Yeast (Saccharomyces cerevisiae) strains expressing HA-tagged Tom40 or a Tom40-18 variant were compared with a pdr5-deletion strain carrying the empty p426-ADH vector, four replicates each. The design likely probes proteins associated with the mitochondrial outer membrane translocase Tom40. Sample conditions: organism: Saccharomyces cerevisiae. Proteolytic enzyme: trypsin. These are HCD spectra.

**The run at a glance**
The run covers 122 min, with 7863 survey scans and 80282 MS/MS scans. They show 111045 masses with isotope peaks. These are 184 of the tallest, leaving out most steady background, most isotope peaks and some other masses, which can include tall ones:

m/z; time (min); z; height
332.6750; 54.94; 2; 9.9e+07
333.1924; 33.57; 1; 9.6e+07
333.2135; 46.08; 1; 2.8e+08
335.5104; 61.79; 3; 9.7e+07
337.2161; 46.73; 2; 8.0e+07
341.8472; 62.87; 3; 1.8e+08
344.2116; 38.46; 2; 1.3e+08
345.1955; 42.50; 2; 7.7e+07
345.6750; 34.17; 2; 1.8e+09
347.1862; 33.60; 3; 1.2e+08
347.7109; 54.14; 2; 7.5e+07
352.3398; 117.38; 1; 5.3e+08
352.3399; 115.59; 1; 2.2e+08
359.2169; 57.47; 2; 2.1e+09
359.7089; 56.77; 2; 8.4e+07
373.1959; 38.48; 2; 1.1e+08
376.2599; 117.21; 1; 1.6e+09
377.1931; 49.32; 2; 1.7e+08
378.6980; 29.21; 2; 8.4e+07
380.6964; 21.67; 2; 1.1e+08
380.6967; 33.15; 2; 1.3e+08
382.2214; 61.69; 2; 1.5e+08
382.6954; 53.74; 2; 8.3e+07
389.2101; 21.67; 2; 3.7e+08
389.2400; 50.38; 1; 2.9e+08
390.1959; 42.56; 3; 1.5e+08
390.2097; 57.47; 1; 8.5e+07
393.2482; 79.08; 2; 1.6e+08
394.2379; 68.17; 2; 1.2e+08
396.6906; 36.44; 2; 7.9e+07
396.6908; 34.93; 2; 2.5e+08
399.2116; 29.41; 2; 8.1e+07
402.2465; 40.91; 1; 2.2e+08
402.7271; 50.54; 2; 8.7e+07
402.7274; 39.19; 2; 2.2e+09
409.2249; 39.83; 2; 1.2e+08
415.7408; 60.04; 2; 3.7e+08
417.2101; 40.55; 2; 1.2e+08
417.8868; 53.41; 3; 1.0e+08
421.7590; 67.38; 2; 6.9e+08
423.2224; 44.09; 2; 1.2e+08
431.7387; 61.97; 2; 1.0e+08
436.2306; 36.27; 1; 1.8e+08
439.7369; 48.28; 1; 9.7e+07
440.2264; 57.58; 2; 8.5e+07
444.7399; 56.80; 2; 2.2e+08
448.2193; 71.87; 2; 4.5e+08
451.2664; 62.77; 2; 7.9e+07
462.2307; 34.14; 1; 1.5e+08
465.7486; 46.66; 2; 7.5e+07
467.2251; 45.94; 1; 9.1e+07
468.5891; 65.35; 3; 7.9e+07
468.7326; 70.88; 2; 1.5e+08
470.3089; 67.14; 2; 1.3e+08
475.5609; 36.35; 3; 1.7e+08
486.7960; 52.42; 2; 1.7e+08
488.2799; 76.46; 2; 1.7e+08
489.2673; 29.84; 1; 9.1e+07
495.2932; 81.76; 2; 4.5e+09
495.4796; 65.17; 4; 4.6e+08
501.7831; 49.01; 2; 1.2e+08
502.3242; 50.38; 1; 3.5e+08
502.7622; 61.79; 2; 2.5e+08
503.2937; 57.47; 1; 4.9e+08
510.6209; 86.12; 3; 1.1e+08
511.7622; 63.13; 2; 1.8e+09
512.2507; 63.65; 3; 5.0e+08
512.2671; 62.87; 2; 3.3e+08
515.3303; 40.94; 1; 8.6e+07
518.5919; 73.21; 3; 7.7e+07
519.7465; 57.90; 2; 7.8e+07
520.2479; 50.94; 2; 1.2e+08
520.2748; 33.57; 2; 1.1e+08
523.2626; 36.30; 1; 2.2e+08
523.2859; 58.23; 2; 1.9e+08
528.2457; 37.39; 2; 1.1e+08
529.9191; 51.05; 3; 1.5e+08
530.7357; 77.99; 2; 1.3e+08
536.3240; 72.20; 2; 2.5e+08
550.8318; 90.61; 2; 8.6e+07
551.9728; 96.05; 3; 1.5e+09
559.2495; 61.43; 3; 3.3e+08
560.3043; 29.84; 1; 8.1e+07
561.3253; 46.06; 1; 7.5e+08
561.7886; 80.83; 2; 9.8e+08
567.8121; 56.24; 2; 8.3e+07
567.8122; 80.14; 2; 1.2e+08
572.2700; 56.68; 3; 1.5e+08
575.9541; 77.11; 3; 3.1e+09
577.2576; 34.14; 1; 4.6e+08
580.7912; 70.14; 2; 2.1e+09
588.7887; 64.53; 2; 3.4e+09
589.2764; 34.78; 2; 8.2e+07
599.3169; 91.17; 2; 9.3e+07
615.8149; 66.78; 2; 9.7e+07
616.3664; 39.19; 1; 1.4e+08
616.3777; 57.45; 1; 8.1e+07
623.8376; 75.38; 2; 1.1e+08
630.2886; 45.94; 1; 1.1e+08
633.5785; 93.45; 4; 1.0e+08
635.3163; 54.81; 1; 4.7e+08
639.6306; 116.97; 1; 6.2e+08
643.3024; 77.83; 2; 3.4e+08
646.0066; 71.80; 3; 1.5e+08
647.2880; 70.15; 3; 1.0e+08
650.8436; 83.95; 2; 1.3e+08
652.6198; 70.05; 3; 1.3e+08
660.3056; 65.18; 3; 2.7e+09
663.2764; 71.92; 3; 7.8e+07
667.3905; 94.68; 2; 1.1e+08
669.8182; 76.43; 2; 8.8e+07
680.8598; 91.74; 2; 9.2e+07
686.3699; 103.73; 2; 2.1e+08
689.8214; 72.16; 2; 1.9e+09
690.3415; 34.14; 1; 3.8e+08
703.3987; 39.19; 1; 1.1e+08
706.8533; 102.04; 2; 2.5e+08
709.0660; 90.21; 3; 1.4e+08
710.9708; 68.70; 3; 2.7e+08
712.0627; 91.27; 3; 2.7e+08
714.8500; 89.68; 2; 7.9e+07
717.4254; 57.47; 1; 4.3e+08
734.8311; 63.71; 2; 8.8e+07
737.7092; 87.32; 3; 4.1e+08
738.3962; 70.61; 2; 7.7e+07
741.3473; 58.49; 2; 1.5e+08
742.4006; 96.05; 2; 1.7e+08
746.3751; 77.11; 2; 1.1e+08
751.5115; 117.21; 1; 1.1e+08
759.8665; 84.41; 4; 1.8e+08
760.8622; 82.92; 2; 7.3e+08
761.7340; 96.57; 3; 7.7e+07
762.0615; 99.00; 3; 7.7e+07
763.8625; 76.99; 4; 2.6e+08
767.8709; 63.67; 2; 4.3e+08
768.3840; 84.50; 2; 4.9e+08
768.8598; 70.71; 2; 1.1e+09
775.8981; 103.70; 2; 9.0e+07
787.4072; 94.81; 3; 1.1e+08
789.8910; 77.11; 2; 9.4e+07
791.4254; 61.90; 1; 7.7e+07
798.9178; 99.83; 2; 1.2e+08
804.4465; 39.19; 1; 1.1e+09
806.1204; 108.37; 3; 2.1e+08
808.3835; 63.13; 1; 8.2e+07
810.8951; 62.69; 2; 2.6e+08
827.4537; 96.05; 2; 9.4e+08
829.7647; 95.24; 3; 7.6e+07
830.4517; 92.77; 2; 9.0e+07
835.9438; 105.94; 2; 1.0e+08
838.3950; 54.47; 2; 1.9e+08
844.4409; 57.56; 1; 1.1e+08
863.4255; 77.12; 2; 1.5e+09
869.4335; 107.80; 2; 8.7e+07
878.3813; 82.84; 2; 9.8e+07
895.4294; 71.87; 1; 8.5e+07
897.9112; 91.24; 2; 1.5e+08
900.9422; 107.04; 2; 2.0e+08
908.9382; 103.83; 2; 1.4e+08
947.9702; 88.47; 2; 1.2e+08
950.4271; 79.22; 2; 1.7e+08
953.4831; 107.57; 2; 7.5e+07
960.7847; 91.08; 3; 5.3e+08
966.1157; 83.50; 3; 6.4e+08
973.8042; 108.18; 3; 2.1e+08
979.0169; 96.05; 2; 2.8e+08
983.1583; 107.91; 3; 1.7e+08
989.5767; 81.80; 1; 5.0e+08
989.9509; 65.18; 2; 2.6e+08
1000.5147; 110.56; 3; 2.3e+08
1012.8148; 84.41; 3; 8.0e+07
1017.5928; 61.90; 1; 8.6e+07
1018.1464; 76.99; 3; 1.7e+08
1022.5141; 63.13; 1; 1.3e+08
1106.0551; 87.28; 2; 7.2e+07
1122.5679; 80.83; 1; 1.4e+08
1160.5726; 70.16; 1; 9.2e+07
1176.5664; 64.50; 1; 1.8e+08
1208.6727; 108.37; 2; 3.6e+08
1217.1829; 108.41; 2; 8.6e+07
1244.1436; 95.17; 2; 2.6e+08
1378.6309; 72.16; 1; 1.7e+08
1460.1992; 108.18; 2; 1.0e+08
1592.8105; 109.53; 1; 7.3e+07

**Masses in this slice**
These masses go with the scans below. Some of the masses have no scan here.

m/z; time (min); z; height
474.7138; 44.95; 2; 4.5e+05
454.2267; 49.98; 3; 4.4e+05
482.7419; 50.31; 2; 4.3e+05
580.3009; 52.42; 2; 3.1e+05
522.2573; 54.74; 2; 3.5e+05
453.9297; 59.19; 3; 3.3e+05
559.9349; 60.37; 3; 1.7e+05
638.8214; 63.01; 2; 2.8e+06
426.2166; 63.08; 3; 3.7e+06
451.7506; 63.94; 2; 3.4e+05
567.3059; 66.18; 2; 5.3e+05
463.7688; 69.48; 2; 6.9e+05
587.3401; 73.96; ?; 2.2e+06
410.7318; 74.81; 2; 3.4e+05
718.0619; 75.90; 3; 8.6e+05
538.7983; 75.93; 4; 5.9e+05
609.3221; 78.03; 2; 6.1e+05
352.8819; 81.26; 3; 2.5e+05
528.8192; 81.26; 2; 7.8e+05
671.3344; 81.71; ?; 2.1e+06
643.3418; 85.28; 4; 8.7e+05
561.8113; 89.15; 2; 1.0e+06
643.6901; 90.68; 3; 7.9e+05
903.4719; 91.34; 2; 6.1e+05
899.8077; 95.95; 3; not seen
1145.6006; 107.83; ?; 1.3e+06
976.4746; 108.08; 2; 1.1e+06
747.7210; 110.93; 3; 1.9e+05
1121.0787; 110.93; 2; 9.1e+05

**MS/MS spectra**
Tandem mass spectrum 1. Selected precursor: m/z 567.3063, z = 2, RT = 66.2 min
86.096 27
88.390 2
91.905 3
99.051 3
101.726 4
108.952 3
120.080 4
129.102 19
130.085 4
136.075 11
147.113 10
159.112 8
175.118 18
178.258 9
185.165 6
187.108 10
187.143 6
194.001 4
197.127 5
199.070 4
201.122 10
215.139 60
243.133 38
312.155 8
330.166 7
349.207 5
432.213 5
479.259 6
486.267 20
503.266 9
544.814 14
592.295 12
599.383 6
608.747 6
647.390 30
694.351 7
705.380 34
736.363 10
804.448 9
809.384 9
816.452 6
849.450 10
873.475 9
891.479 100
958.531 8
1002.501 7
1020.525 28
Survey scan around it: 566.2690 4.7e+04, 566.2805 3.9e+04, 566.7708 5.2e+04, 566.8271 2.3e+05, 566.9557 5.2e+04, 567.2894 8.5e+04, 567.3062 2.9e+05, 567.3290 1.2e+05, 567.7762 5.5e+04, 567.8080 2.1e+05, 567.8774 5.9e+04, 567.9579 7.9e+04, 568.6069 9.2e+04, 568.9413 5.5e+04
Assignment: IESVLNETTK (high, 99%)
Peak identities:
| m/z | ion |
|---|---|
| 86.096 | imm(L/I) |
| 129.102 | y1-H2O |
| 130.085 | y1-NH3 |
| 147.113 | y1 |
| 159.112 | int. SV-CO |
| 187.108 | int. SV |
| 215.139 | a2 |
| 243.133 | b2 |
| 312.155 | b3-H2O |
| 330.166 | b3 |
| 349.207 | y3 |
| 592.295 | y5 |
| 705.380 | y6 |
| 804.448 | y7 |
| 873.475 | y8-H2O |
| 891.479 | y8 |
| 1002.501 | y9-H2O |
| 1020.525 | y9 |

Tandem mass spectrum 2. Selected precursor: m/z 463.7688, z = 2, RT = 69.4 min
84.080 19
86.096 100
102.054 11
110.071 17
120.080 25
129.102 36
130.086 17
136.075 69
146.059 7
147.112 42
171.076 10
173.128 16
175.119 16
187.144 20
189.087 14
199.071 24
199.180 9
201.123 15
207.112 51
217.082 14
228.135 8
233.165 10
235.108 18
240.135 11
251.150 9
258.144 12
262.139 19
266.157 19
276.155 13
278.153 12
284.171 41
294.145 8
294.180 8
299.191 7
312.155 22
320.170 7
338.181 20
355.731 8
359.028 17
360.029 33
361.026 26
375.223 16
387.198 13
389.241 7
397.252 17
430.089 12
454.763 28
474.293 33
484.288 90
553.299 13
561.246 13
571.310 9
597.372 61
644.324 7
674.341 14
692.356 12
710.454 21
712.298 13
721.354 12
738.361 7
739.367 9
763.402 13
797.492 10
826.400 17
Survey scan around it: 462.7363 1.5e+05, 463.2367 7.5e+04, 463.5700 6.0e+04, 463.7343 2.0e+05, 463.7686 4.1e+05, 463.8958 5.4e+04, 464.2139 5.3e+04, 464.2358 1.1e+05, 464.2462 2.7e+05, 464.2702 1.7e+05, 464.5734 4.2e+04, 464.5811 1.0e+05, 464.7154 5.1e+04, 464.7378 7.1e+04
Assignment: ESLLSLHK (high, 99%)
Peak identities:
| m/z | ion |
|---|---|
| 84.080 | imm(K-NH3) |
| 86.096 | imm(L/I) |
| 102.054 | a1 |
| 110.071 | imm(H) |
| 129.102 | y1-H2O |
| 130.086 | y1-NH3 |
| 147.112 | y1 |
| 173.128 | int. SL-CO |
| 189.087 | a2 |
| 199.071 | b2-H2O |
| 201.123 | int. SL |
| 217.082 | b2 |
| 251.150 | int. LH |
| 284.171 | y2 |
| 299.191 | y5(2+) |
| 312.155 | b3-H2O |
| 320.170 | int. SLH-H2O |
| 338.181 | int. SLH |
| 355.731 | y6(2+) |
| 397.252 | y3 |
| 454.763 | precursor-H2O(2+) |
| 484.288 | y4 |
| 597.372 | y5 |
| 710.454 | y6 |
| 797.492 | y7 |

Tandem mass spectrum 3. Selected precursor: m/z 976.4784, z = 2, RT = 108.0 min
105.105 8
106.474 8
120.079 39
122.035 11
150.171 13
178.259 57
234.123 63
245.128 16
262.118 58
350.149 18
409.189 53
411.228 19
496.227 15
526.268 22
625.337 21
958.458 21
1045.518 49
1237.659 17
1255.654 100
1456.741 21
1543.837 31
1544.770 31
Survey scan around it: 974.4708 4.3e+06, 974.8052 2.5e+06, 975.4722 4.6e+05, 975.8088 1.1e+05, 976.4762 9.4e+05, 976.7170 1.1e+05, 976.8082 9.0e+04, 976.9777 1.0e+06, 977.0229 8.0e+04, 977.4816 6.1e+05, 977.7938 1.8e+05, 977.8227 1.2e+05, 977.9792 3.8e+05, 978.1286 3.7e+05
Assignment: NFFSSNPISSFVVDTYK (fairly high, 85%)
Peak identities:
| m/z | ion |
|---|---|
| 120.079 | imm(F) |
| 234.123 | a2 |
| 262.118 | b2 |
| 409.189 | b3 |
| 411.228 | y3 |
| 496.227 | b4 |
| 1045.518 | y9 |
| 1237.659 | y11-H2O |
| 1255.654 | y11 |
| 1456.741 | y13 |

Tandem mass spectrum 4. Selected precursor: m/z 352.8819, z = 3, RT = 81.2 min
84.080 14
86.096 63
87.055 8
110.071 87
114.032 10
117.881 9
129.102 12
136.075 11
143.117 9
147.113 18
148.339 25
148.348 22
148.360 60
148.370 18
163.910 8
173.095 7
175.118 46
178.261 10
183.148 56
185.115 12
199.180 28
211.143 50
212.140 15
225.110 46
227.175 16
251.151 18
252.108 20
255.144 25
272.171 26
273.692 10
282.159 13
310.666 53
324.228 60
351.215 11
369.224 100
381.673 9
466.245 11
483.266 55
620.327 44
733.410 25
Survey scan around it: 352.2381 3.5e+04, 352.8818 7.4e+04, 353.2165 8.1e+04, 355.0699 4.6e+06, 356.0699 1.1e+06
Assignment: PLLLHNPPR (high, 99%)
Peak identities:
| m/z | ion |
|---|---|
| 86.096 | imm(L/I) |
| 87.055 | imm(N) |
| 110.071 | imm(H) |
| 175.118 | y1 |
| 183.148 | a2 |
| 185.115 | y3(2+) |
| 199.180 | int. LL-CO |
| 211.143 | b2 |
| 227.175 | int. LL |
| 251.151 | int. LH |
| 252.108 | int. HN |
| 255.144 | y2-NH3 |
| 272.171 | y2 |
| 310.666 | y5(2+) |
| 324.228 | b3 |
| 351.215 | y3-H2O |
| 369.224 | y3 |
| 466.245 | y4-NH3 |
| 483.266 | y4 |
| 620.327 | y5 |
| 733.410 | y6 |

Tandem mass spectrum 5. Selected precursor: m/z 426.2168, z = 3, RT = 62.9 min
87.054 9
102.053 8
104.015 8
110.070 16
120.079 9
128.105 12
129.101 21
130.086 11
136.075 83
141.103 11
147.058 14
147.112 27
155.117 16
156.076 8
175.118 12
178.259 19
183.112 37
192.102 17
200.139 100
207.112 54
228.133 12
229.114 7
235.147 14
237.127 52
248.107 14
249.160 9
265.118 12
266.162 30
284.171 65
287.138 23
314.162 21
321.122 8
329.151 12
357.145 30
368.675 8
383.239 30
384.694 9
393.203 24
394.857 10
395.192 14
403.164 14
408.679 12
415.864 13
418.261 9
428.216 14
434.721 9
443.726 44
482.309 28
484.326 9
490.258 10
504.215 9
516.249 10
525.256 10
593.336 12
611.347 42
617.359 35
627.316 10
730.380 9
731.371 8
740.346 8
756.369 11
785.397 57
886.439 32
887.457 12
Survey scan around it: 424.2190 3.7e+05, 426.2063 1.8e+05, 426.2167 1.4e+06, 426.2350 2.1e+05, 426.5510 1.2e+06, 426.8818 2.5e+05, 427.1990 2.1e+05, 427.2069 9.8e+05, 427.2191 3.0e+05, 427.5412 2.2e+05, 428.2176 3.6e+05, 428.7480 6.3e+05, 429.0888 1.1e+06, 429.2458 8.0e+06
Assignment: NLYTC[+71.0371]EVVHK (fairly high, 90%)
Peak identities:
| m/z | ion |
|---|---|
| 87.054 | a1 |
| 102.053 | imm(E) |
| 110.070 | imm(H) |
| 129.101 | y1-H2O |
| 130.086 | y1-NH3 |
| 136.075 | imm(Y) |
| 147.112 | y1 |
| 200.139 | a2 |
| 228.133 | b2 |
| 265.118 | int. YT |
| 266.162 | y2-H2O |
| 284.171 | y2 |
| 383.239 | y3 |
| 384.694 | y6-NH3(2+) |
| 393.203 | y6(2+) |
| 403.164 | int. C[+71.0371]EV |
| 434.721 | y7-H2O(2+) |
| 443.726 | y7(2+) |
| 482.309 | y4 |
| 516.249 | y8-H2O(2+) |
| 525.256 | y8(2+) |
| 593.336 | y5-H2O |
| 611.347 | y5 |
| 785.397 | y6 |
| 886.439 | y7 |

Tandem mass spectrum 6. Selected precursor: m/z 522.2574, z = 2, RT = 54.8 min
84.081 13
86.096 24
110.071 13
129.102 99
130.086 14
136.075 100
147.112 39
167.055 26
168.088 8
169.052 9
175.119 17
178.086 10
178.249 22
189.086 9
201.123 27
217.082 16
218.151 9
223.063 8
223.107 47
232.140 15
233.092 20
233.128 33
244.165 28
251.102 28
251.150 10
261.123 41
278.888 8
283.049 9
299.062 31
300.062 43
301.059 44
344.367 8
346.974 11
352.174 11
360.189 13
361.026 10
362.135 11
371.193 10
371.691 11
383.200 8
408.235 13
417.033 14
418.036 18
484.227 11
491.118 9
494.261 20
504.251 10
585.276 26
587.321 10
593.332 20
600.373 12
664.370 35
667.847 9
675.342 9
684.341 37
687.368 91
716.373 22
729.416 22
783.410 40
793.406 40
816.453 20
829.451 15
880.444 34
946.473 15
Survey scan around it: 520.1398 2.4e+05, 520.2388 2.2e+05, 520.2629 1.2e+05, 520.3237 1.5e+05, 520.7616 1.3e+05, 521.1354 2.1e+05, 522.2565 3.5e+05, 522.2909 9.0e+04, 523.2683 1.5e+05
Assignment: YSEAVTM(+15.99)VK (high, 99%)
Peak identities:
| m/z | ion |
|---|---|
| 84.081 | imm(K-NH3) |
| 129.102 | y1-H2O |
| 130.086 | y1-NH3 |
| 136.075 | imm(Y) |
| 147.112 | y1 |
| 223.107 | a2 |
| 233.092 | b2-H2O |
| 251.102 | b2 |
| 362.135 | b3-H2O |
| 494.261 | y4 |
| 593.332 | y5 |
| 600.373 | y6-CH4SO |
| 664.370 | y6 |
| 729.416 | y7-CH4SO |
| 793.406 | y7 |
| 880.444 | y8 |

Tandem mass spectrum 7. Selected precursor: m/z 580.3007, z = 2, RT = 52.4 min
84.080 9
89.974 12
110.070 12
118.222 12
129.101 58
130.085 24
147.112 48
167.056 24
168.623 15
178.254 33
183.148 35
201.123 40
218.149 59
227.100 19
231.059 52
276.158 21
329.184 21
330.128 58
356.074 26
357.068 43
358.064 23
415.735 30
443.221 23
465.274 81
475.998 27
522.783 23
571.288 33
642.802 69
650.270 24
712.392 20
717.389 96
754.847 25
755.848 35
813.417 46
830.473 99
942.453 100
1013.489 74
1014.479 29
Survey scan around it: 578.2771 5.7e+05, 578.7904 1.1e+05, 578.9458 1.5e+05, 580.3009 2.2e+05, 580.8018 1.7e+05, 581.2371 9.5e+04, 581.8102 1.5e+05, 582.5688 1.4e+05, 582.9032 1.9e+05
Assignment: DDVIVRDEAK (high, 99%)
Peak identities:
| m/z | ion |
|---|---|
| 84.080 | imm(K-NH3) |
| 129.101 | y1-H2O |
| 130.085 | y1-NH3 |
| 147.112 | y1 |
| 201.123 | y2-NH3 |
| 218.149 | y2 |
| 231.059 | b2 |
| 329.184 | y3-H2O |
| 330.128 | b3 |
| 415.735 | y7(2+) |
| 443.221 | b4 |
| 465.274 | y8(2+) |
| 522.783 | y9(2+) |
| 571.288 | precursor-H2O(2+) |
| 717.389 | y6 |
| 813.417 | b7 |
| 830.473 | y7 |
| 942.453 | b8 |
| 1013.489 | b9 |

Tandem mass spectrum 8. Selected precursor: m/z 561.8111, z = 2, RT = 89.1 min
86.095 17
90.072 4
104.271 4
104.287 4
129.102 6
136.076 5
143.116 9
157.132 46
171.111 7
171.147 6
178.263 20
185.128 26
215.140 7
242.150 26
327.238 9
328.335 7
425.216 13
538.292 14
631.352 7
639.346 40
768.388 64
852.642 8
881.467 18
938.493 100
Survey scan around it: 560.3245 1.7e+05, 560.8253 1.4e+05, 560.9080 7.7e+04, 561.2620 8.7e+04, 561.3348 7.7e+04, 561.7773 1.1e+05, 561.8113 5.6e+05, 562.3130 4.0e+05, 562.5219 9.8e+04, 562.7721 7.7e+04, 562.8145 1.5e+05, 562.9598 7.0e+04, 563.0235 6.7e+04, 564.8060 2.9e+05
Assignment: ALGLETLYSR (high, 99%)
Peak identities:
| m/z | ion |
|---|---|
| 86.095 | imm(L/I) |
| 136.076 | imm(Y) |
| 157.132 | a2 |
| 171.111 | int. LG |
| 185.128 | b2 |
| 215.140 | int. TL |
| 242.150 | b3 |
| 425.216 | y3 |
| 639.346 | y5 |
| 768.388 | y6 |
| 881.467 | y7 |
| 938.493 | y8 |

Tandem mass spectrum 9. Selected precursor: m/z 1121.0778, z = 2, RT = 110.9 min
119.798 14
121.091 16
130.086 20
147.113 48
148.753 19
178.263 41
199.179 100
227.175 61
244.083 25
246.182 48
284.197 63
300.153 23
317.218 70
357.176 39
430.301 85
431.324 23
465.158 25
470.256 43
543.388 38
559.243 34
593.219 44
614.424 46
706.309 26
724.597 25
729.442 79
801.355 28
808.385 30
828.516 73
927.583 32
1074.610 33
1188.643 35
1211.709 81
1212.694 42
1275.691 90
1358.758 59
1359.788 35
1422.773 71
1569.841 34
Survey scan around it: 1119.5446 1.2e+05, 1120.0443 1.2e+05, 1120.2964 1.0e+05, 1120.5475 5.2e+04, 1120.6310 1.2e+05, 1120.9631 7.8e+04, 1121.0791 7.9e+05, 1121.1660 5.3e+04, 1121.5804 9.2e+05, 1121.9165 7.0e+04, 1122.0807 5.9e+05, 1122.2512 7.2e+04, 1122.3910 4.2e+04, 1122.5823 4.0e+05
Assignment: IIGADSDFFSNM(+15.99)VVDALLAVK (high, 99%)
Peak identities:
| m/z | ion |
|---|---|
| 130.086 | y1-NH3 |
| 147.113 | y1 |
| 199.179 | a2 |
| 227.175 | b2 |
| 246.182 | y2 |
| 284.197 | b3 |
| 300.153 | int. DAL |
| 317.218 | y3 |
| 357.176 | int. IGAD |
| 430.301 | y4 |
| 465.158 | int. DSDF |
| 470.256 | b5 |
| 543.388 | y5 |
| 614.424 | y6 |
| 729.442 | y7 |
| 828.516 | y8 |
| 927.583 | y9 |
| 1074.610 | y10 |
| 1188.643 | y11 |
| 1275.691 | y12 |
| 1358.758 | y13-CH4SO |
| 1422.773 | y13 |
| 1569.841 | y14 |

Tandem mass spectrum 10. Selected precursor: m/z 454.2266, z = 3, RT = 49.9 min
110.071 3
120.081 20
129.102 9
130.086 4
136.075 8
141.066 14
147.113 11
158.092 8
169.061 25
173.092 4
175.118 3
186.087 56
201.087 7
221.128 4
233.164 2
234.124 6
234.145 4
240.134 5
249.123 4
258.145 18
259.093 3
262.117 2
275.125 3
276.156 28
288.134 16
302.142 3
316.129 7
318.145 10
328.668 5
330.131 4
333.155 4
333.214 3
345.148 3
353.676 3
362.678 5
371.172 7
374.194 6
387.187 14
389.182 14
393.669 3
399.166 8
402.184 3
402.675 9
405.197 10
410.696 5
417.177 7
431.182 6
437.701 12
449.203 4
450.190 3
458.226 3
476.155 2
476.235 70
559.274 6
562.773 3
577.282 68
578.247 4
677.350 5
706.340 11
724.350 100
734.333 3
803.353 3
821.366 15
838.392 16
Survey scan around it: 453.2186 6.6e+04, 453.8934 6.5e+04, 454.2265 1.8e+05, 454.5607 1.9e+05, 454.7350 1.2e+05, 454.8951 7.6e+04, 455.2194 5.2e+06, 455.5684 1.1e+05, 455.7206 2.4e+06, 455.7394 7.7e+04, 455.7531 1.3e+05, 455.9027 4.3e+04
Assignment: VHHFYSEQVSK (fairly high, 90%)
Peak identities:
| m/z | ion |
|---|---|
| 110.071 | imm(H) |
| 120.081 | imm(F) |
| 129.102 | y1-H2O |
| 130.086 | y1-NH3 |
| 136.075 | imm(Y) |
| 147.113 | y1 |
| 234.145 | y2 |
| 333.214 | y3 |
| 374.194 | b3 |
| 562.773 | y9(2+) |
| 677.350 | y6 |
Likely interfering peptide: ANFTAEEK, 2+, precursor 455.22. Ions: b2 186.087, y2 276.156, b3 333.155, y3 405.197, y4 476.235, y5 577.282, y6 724.350, y7 838.392

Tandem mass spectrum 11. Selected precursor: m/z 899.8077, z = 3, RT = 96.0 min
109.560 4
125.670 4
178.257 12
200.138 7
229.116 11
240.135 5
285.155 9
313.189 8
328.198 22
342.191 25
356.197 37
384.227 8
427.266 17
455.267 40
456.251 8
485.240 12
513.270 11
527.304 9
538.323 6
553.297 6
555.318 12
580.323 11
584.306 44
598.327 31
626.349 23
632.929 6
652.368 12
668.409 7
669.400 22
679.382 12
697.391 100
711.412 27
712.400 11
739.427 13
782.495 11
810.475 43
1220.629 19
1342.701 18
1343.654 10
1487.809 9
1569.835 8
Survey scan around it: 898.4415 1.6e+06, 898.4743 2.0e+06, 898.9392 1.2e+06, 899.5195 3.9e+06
Assignment: PLSTPEYINNVIKDQDISLHSRR selected as M+2 (very low, 25%); or LDLNLVDDIVGYTPLMWSFSLQR selected as M+2 (very low, 10%)
Different peptides fit this precursor.
Peak identities, assuming the first:
| m/z | ion |
|---|---|
| 555.318 | y4 |

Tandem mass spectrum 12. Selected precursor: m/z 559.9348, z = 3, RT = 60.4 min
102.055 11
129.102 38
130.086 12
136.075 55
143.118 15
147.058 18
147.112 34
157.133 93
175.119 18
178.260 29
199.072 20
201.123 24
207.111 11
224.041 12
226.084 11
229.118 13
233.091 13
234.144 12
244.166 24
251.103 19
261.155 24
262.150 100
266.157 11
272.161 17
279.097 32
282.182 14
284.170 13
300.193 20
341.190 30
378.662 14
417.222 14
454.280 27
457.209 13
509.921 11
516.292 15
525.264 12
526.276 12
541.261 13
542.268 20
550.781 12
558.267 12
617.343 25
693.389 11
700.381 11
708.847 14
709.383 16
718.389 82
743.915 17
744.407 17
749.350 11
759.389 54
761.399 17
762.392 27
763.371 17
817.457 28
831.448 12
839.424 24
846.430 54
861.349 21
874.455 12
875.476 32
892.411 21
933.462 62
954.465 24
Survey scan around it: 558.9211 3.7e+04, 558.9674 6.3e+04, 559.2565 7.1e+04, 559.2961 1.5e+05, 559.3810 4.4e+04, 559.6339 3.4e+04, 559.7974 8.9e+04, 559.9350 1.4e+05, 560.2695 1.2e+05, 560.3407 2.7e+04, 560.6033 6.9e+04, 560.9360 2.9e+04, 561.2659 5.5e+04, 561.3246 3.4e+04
Assignment: TPNSGTC[+71.0371]EVTYIGHK (fairly high, 90%)
Peak identities:
| m/z | ion |
|---|---|
| 102.055 | imm(E) |
| 129.102 | y1-H2O |
| 130.086 | y1-NH3 |
| 136.075 | imm(Y) |
| 147.112 | y1 |
| 284.170 | y2 |
| 341.190 | y3 |
| 454.280 | y4 |
| 457.209 | b5 |
| 617.343 | y5 |
| 700.381 | y6-H2O |
| 718.389 | y6 |
| 817.457 | y7 |
| 861.349 | b8 |

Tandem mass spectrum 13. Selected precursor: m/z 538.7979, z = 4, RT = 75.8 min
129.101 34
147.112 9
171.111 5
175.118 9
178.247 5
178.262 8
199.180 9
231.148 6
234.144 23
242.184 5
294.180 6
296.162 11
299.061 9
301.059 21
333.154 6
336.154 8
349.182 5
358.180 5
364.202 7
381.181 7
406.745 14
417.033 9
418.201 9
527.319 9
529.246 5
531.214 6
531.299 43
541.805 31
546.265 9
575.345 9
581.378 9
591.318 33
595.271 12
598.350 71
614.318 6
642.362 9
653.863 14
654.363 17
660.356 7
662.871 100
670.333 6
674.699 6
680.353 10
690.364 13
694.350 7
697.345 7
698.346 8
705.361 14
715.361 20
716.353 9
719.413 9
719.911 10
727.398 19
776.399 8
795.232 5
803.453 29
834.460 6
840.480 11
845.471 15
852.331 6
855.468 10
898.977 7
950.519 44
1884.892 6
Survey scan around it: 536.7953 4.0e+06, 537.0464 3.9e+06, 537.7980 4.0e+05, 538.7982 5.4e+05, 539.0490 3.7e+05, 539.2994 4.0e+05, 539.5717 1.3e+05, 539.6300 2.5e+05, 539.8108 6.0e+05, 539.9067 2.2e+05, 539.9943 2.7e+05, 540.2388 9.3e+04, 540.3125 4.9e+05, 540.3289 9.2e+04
Assignment: LNKEETIELARPVLQQDR (high, 99%)
Peak identities:
| m/z | ion |
|---|---|
| 175.118 | y1 |
| 349.182 | b6-H2O(2+) |
| 358.180 | b6(2+) |
| 418.201 | y3 |
| 541.805 | y9(2+) |
| 546.265 | y4 |
| 598.350 | y10(2+) |
| 614.318 | b5 |
| 642.362 | y16(3+) |
| 653.863 | y11-H2O(2+) |
| 654.363 | y11-NH3(2+) |
| 662.871 | y11(2+) |
| 697.345 | b6-H2O |
| 698.346 | b6-NH3 |
| 715.361 | b6 |
| 719.413 | y12(2+) |
| 719.911 | y12(2+)+i |
| 834.460 | y14(2+) |
| 855.468 | y7 |
| 898.977 | y15(2+) |

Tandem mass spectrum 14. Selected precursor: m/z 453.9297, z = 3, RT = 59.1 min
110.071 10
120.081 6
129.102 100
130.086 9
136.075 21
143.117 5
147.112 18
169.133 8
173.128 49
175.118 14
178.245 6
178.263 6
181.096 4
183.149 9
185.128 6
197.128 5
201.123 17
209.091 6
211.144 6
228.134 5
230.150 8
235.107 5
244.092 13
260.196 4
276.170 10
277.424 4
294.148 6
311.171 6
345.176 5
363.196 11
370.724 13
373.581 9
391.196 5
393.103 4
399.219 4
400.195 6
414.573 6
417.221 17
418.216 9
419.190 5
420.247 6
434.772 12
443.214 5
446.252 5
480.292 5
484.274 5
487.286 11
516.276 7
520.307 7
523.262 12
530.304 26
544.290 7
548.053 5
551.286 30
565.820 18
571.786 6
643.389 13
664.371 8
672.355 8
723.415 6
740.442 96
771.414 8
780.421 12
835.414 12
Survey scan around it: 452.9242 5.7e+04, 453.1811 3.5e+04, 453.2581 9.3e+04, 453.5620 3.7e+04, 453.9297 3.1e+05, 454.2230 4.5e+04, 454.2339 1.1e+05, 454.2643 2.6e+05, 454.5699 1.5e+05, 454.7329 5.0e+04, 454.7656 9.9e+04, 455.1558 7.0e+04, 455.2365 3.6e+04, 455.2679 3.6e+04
Assignment: TKDFKPLINQR (high, 99%)
Peak identities:
| m/z | ion |
|---|---|
| 120.081 | imm(F) |
| 175.118 | y1 |
| 230.150 | b2 |
| 345.176 | b3 |
| 370.724 | y6(2+) |
| 391.196 | int. KDF |
| 400.195 | y3-NH3 |
| 417.221 | y3 |
| 420.247 | y10(3+) |
| 434.772 | y7(2+) |
| 530.304 | y4 |
| 565.820 | y9(2+) |
| 643.389 | y5 |
| 723.415 | y6-NH3 |
| 740.442 | y6 |

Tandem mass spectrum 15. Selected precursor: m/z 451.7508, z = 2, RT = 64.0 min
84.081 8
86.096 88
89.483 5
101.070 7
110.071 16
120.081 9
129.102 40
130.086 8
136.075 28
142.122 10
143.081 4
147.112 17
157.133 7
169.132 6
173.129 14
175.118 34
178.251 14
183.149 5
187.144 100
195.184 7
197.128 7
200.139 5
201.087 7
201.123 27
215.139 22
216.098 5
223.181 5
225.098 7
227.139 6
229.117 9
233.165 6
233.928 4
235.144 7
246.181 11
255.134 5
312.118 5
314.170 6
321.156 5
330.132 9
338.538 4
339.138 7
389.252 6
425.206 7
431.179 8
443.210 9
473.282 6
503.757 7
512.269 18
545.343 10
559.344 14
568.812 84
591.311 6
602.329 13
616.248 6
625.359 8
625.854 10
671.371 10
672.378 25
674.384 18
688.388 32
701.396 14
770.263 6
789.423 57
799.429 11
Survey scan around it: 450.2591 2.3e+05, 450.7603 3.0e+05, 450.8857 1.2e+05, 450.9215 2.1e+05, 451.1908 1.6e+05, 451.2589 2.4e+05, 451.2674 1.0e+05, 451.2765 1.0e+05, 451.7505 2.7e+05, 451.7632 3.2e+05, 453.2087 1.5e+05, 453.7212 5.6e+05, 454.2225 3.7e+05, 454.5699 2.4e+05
Assignment: IDEGVTLR (fairly high, 95%)
Peak identities:
| m/z | ion |
|---|---|
| 86.096 | imm(L/I) |
| 175.118 | y1 |
| 201.123 | a2 |
| 229.117 | b2 |
| 389.252 | y3 |
| 545.343 | y5 |
| 674.384 | y6 |
| 789.423 | y7 |

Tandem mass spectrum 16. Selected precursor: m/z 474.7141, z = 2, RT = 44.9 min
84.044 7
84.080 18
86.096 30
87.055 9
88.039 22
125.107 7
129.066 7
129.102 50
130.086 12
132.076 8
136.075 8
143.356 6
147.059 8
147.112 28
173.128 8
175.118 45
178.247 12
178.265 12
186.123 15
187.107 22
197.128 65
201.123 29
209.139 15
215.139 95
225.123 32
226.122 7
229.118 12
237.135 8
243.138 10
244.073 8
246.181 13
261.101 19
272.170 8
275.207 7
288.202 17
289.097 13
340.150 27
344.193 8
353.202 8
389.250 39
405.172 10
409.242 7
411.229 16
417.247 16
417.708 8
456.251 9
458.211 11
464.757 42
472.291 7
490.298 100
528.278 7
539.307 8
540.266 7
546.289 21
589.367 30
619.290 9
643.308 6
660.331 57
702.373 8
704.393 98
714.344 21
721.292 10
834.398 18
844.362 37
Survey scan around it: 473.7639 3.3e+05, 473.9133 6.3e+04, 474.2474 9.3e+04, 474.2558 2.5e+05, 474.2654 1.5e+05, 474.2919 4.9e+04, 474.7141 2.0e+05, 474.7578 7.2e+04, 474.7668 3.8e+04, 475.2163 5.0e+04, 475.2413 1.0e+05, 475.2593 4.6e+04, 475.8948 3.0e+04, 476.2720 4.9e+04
Assignment: NC[+71.0371]NEELR (fairly high, 90%)
Peak identities:
| m/z | ion |
|---|---|
| 84.044 | imm(E-H2O) |
| 86.096 | imm(L/I) |
| 87.055 | a1 |
| 175.118 | y1 |
| 261.101 | a2 |
| 288.202 | y2 |
| 289.097 | b2 |
| 417.247 | y3 |
| 528.278 | y4-H2O |
| 546.289 | y4 |
| 643.308 | y5-NH3 |
| 660.331 | y5 |

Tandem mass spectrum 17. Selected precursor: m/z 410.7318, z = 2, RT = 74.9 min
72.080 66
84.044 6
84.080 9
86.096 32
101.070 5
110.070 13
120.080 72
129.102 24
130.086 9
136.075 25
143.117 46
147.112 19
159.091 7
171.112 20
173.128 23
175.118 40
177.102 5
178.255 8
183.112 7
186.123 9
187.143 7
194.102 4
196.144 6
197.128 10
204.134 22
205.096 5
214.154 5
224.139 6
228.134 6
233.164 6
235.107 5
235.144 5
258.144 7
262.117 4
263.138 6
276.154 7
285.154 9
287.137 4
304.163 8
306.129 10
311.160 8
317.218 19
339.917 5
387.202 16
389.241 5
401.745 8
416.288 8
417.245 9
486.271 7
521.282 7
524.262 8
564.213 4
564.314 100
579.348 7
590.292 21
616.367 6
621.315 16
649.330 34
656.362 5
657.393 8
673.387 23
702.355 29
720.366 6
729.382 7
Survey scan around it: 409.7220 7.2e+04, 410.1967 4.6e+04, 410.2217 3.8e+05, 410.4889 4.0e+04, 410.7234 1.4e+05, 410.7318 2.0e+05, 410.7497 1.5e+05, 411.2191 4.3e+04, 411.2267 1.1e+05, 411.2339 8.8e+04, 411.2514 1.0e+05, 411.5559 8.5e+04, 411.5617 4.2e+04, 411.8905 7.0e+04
Assignment: FGNLLEK (high, 98%)
Peak identities:
| m/z | ion |
|---|---|
| 84.044 | imm(E-H2O) |
| 84.080 | imm(K-NH3) |
| 86.096 | imm(L/I) |
| 120.080 | imm(F) |
| 129.102 | y1-H2O |
| 130.086 | y1-NH3 |
| 147.112 | y1 |
| 177.102 | a2 |
| 205.096 | b2 |
| 258.144 | y2-H2O |
| 276.154 | y2 |
| 285.154 | int. GNL |
| 389.241 | y3 |
| 616.367 | y5 |
| 656.362 | y6-NH3 |
| 673.387 | y6 |

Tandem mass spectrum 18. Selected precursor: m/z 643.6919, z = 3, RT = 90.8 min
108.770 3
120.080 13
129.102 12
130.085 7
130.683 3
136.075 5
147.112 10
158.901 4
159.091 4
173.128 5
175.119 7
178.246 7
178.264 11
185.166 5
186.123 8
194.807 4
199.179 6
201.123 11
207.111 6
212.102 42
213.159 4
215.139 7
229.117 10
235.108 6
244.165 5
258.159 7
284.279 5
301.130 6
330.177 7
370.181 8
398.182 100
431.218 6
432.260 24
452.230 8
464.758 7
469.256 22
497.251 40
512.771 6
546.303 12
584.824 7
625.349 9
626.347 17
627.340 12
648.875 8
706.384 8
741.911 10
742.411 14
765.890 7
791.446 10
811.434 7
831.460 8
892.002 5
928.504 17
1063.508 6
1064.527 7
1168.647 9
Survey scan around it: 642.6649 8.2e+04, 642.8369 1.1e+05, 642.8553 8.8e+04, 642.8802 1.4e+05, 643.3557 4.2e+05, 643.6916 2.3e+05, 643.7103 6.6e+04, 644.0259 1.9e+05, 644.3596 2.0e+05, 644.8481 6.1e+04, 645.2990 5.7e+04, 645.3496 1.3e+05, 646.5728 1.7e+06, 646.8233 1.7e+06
Assignment: FSIVADKPLFHLVNNSK (high, 99%)
Peak identities:
| m/z | ion |
|---|---|
| 120.080 | imm(F) |
| 129.102 | y1-H2O |
| 130.085 | y1-NH3 |
| 147.112 | y1 |
| 207.111 | a2 |
| 235.108 | b2 |
| 330.177 | b3-H2O |
| 584.824 | y10(2+) |
| 648.875 | y11(2+) |
| 706.384 | y12(2+) |
| 741.911 | y13(2+) |
| 742.411 | y13(2+)+i |
| 791.446 | b14(2+) |
| 811.434 | y7 |
| 1168.647 | y10 |

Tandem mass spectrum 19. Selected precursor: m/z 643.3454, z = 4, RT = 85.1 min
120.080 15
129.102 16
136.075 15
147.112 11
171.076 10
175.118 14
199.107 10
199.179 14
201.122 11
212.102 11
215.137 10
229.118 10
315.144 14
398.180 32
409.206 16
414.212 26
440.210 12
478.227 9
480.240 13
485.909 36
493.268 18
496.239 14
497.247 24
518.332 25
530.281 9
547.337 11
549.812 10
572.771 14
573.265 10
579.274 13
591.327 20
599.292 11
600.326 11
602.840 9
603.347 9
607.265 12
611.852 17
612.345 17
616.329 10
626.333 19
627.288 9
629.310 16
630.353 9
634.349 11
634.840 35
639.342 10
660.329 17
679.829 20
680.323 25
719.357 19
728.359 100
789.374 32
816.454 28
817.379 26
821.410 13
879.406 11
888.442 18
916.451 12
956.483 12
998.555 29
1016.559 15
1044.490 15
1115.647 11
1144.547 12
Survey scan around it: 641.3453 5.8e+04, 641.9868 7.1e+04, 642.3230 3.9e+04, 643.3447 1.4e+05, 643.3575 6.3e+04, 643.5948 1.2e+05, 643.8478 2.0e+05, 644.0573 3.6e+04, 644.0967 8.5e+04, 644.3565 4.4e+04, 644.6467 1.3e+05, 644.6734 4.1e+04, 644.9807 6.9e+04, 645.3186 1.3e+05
Assignment: KYLLPSNISVPTINNVHTSESTR (high, 99%)
Peak identities:
| m/z | ion |
|---|---|
| 136.075 | imm(Y) |
| 175.118 | y1 |
| 199.107 | int. PT |
| 201.122 | int. IS |
| 215.137 | int. TI |
| 485.909 | y13(3+) |
| 518.332 | b4 |
| 549.812 | b10-NH3(2+) |
| 572.771 | y10(2+) |
| 579.274 | y5 |
| 629.310 | y11(2+) |
| 639.342 | int. PTINNV |
| 679.829 | y12(2+) |
| 680.323 | y6 |
| 719.357 | y13-H2O(2+) |
| 728.359 | y13(2+) |
| 816.454 | b7 |
| 817.379 | y7 |
| 821.410 | y15(2+) |
| 916.451 | y8 |
| 998.555 | b9-H2O |
| 1016.559 | b9 |
| 1115.647 | b10 |
| 1144.547 | y10 |

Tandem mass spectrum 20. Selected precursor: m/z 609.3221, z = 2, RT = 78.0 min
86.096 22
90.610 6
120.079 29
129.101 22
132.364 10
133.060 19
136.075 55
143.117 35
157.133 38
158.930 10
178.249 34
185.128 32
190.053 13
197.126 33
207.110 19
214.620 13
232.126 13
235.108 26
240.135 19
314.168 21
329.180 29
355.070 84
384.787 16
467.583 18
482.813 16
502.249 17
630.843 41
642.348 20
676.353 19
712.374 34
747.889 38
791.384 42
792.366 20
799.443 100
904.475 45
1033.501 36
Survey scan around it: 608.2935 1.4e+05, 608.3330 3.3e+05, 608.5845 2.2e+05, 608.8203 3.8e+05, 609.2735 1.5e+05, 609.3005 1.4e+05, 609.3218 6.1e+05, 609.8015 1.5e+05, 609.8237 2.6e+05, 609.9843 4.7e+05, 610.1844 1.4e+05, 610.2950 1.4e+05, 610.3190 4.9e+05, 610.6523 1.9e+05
Assignment: ALELDDTVVSR (fairly high, 90%)
Peak identities:
| m/z | ion |
|---|---|
| 86.096 | imm(L/I) |
| 157.133 | a2 |
| 185.128 | b2 |
| 314.168 | b3 |
| 676.353 | y6 |
| 791.384 | y7 |
| 904.475 | y8 |
| 1033.501 | y9 |

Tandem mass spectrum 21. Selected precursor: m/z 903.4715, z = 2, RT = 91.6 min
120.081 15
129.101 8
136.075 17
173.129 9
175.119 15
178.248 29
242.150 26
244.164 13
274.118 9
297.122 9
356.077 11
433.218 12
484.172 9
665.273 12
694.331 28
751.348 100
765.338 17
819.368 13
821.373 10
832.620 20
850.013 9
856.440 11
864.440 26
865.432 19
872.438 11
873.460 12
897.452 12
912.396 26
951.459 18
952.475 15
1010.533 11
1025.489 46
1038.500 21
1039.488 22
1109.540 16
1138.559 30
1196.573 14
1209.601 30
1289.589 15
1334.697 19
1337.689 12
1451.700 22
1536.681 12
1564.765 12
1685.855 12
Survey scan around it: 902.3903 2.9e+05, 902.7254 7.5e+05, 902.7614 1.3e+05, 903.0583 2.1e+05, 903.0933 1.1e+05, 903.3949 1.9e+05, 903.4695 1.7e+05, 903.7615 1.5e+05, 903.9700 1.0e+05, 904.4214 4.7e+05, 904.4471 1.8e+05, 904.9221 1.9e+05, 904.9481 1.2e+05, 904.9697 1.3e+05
Assignment: LQINQAIIFC[+71.0371]NSTNR (fairly high, 90%)
Peak identities:
| m/z | ion |
|---|---|
| 120.081 | imm(F) |
| 175.119 | y1 |
| 242.150 | b2 |
| 765.338 | y6 |
| 912.396 | y7 |
| 1025.489 | y8 |
| 1138.559 | y9 |
| 1209.601 | y10 |
| 1337.689 | y11 |
| 1451.700 | y12 |
| 1564.765 | y13 |
Likely interfering peptide: GGGGSFGYSYGGGSGGGFSASSLGGGFGGGSR, 3+, precursor 902.39. Ions: y5 433.218, y8 694.331, y9 751.348, y11 951.459, y12 1038.500, y13 1109.540

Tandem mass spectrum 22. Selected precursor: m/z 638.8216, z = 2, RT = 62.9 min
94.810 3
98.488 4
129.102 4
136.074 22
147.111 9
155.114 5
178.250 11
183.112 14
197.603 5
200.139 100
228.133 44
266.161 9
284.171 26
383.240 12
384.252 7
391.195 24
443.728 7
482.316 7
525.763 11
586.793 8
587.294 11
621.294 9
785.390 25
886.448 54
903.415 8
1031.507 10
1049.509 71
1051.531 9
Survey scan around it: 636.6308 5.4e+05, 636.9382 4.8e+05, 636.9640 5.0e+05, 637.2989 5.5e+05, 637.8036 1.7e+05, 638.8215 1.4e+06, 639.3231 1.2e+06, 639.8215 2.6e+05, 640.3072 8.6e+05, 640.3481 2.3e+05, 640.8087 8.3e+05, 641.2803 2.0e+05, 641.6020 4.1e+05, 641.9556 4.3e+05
Same neutral mass as scan 5, at another charge and at about the same time. Shared peaks include scan 5's b2, y1, y2, y3, y4, y6, y7 and y7(2+).
Assignment: NLYTC[+71.0371]EVVHK (fairly high, 90%)
Peak identities:
| m/z | ion |
|---|---|
| 129.102 | y1-H2O |
| 136.074 | imm(Y) |
| 147.111 | y1 |
| 200.139 | a2 |
| 228.133 | b2 |
| 266.161 | y2-H2O |
| 284.171 | y2 |
| 383.240 | y3 |
| 391.195 | b3 |
| 443.728 | y7(2+) |
| 482.316 | y4 |
| 785.390 | y6 |
| 886.448 | y7 |
| 1031.507 | y8-H2O |
| 1049.509 | y8 |

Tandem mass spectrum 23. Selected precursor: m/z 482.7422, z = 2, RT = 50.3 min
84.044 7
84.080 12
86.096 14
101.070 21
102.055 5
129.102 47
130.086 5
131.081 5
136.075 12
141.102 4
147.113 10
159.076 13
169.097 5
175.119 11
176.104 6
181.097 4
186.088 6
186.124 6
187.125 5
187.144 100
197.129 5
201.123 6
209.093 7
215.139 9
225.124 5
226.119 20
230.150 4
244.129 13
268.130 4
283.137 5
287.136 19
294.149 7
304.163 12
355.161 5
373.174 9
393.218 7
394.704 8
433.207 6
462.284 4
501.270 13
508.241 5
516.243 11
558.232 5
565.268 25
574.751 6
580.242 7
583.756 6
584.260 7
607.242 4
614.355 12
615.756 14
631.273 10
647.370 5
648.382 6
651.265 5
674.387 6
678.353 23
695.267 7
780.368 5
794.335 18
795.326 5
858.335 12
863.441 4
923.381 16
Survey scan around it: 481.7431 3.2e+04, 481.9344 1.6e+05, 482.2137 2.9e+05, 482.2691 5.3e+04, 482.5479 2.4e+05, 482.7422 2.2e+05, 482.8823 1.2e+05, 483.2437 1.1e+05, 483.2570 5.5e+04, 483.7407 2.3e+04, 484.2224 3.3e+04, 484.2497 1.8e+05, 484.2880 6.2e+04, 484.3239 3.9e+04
Assignment: TGQLGDVM(+15.99)K (high, 99%)
Peak identities:
| m/z | ion |
|---|---|
| 84.044 | imm(Q-NH3) |
| 84.080 | imm(K-NH3) |
| 86.096 | imm(L/I) |
| 101.070 | imm(Q) |
| 129.102 | y1-H2O |
| 130.086 | y1-NH3 |
| 131.081 | a2 |
| 147.113 | y1 |
| 159.076 | b2 |
| 230.150 | y2-CH4SO |
| 283.137 | y5(2+) |
| 287.136 | b3 |
| 294.149 | y2 |
| 393.218 | y3 |
| 394.704 | y7-H2O(2+) |
| 501.270 | y5-CH4SO |
| 508.241 | y4 |
| 565.268 | y5 |
| 614.355 | y6-CH4SO |
| 678.353 | y6 |
| 863.441 | y8 |

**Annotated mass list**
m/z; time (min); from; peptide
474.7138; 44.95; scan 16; NC[+71.0371]NEELR
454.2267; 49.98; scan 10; VHHFYSEQVSK
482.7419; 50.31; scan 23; TGQLGDVM(+15.99)K
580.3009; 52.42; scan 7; DDVIVRDEAK
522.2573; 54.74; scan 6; YSEAVTM(+15.99)VK
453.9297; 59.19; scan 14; TKDFKPLINQR
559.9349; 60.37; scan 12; TPNSGTC[+71.0371]EVTYIGHK
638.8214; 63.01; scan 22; NLYTC[+71.0371]EVVHK
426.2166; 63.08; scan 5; NLYTC[+71.0371]EVVHK
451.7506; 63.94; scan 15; IDEGVTLR
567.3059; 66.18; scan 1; IESVLNETTK
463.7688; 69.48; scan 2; ESLLSLHK
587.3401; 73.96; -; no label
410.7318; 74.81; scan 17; FGNLLEK
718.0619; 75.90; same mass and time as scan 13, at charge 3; LNKEETIELARPVLQQDR
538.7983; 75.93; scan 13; LNKEETIELARPVLQQDR
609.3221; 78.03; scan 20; ALELDDTVVSR
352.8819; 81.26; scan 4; PLLLHNPPR
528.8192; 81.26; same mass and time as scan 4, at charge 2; PLLLHNPPR
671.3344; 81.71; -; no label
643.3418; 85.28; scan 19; KYLLPSNISVPTINNVHTSESTR
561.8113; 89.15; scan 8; ALGLETLYSR
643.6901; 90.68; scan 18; FSIVADKPLFHLVNNSK
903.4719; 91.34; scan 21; LQINQAIIFC[+71.0371]NSTNR
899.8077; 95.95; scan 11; PLSTPEYINNVIKDQDISLHSRR selected as M+2 (only a guess)
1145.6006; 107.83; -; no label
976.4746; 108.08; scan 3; NFFSSNPISSFVVDTYK
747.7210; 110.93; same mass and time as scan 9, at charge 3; IIGADSDFFSNM(+15.99)VVDALLAVK
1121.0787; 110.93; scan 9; IIGADSDFFSNM(+15.99)VVDALLAVK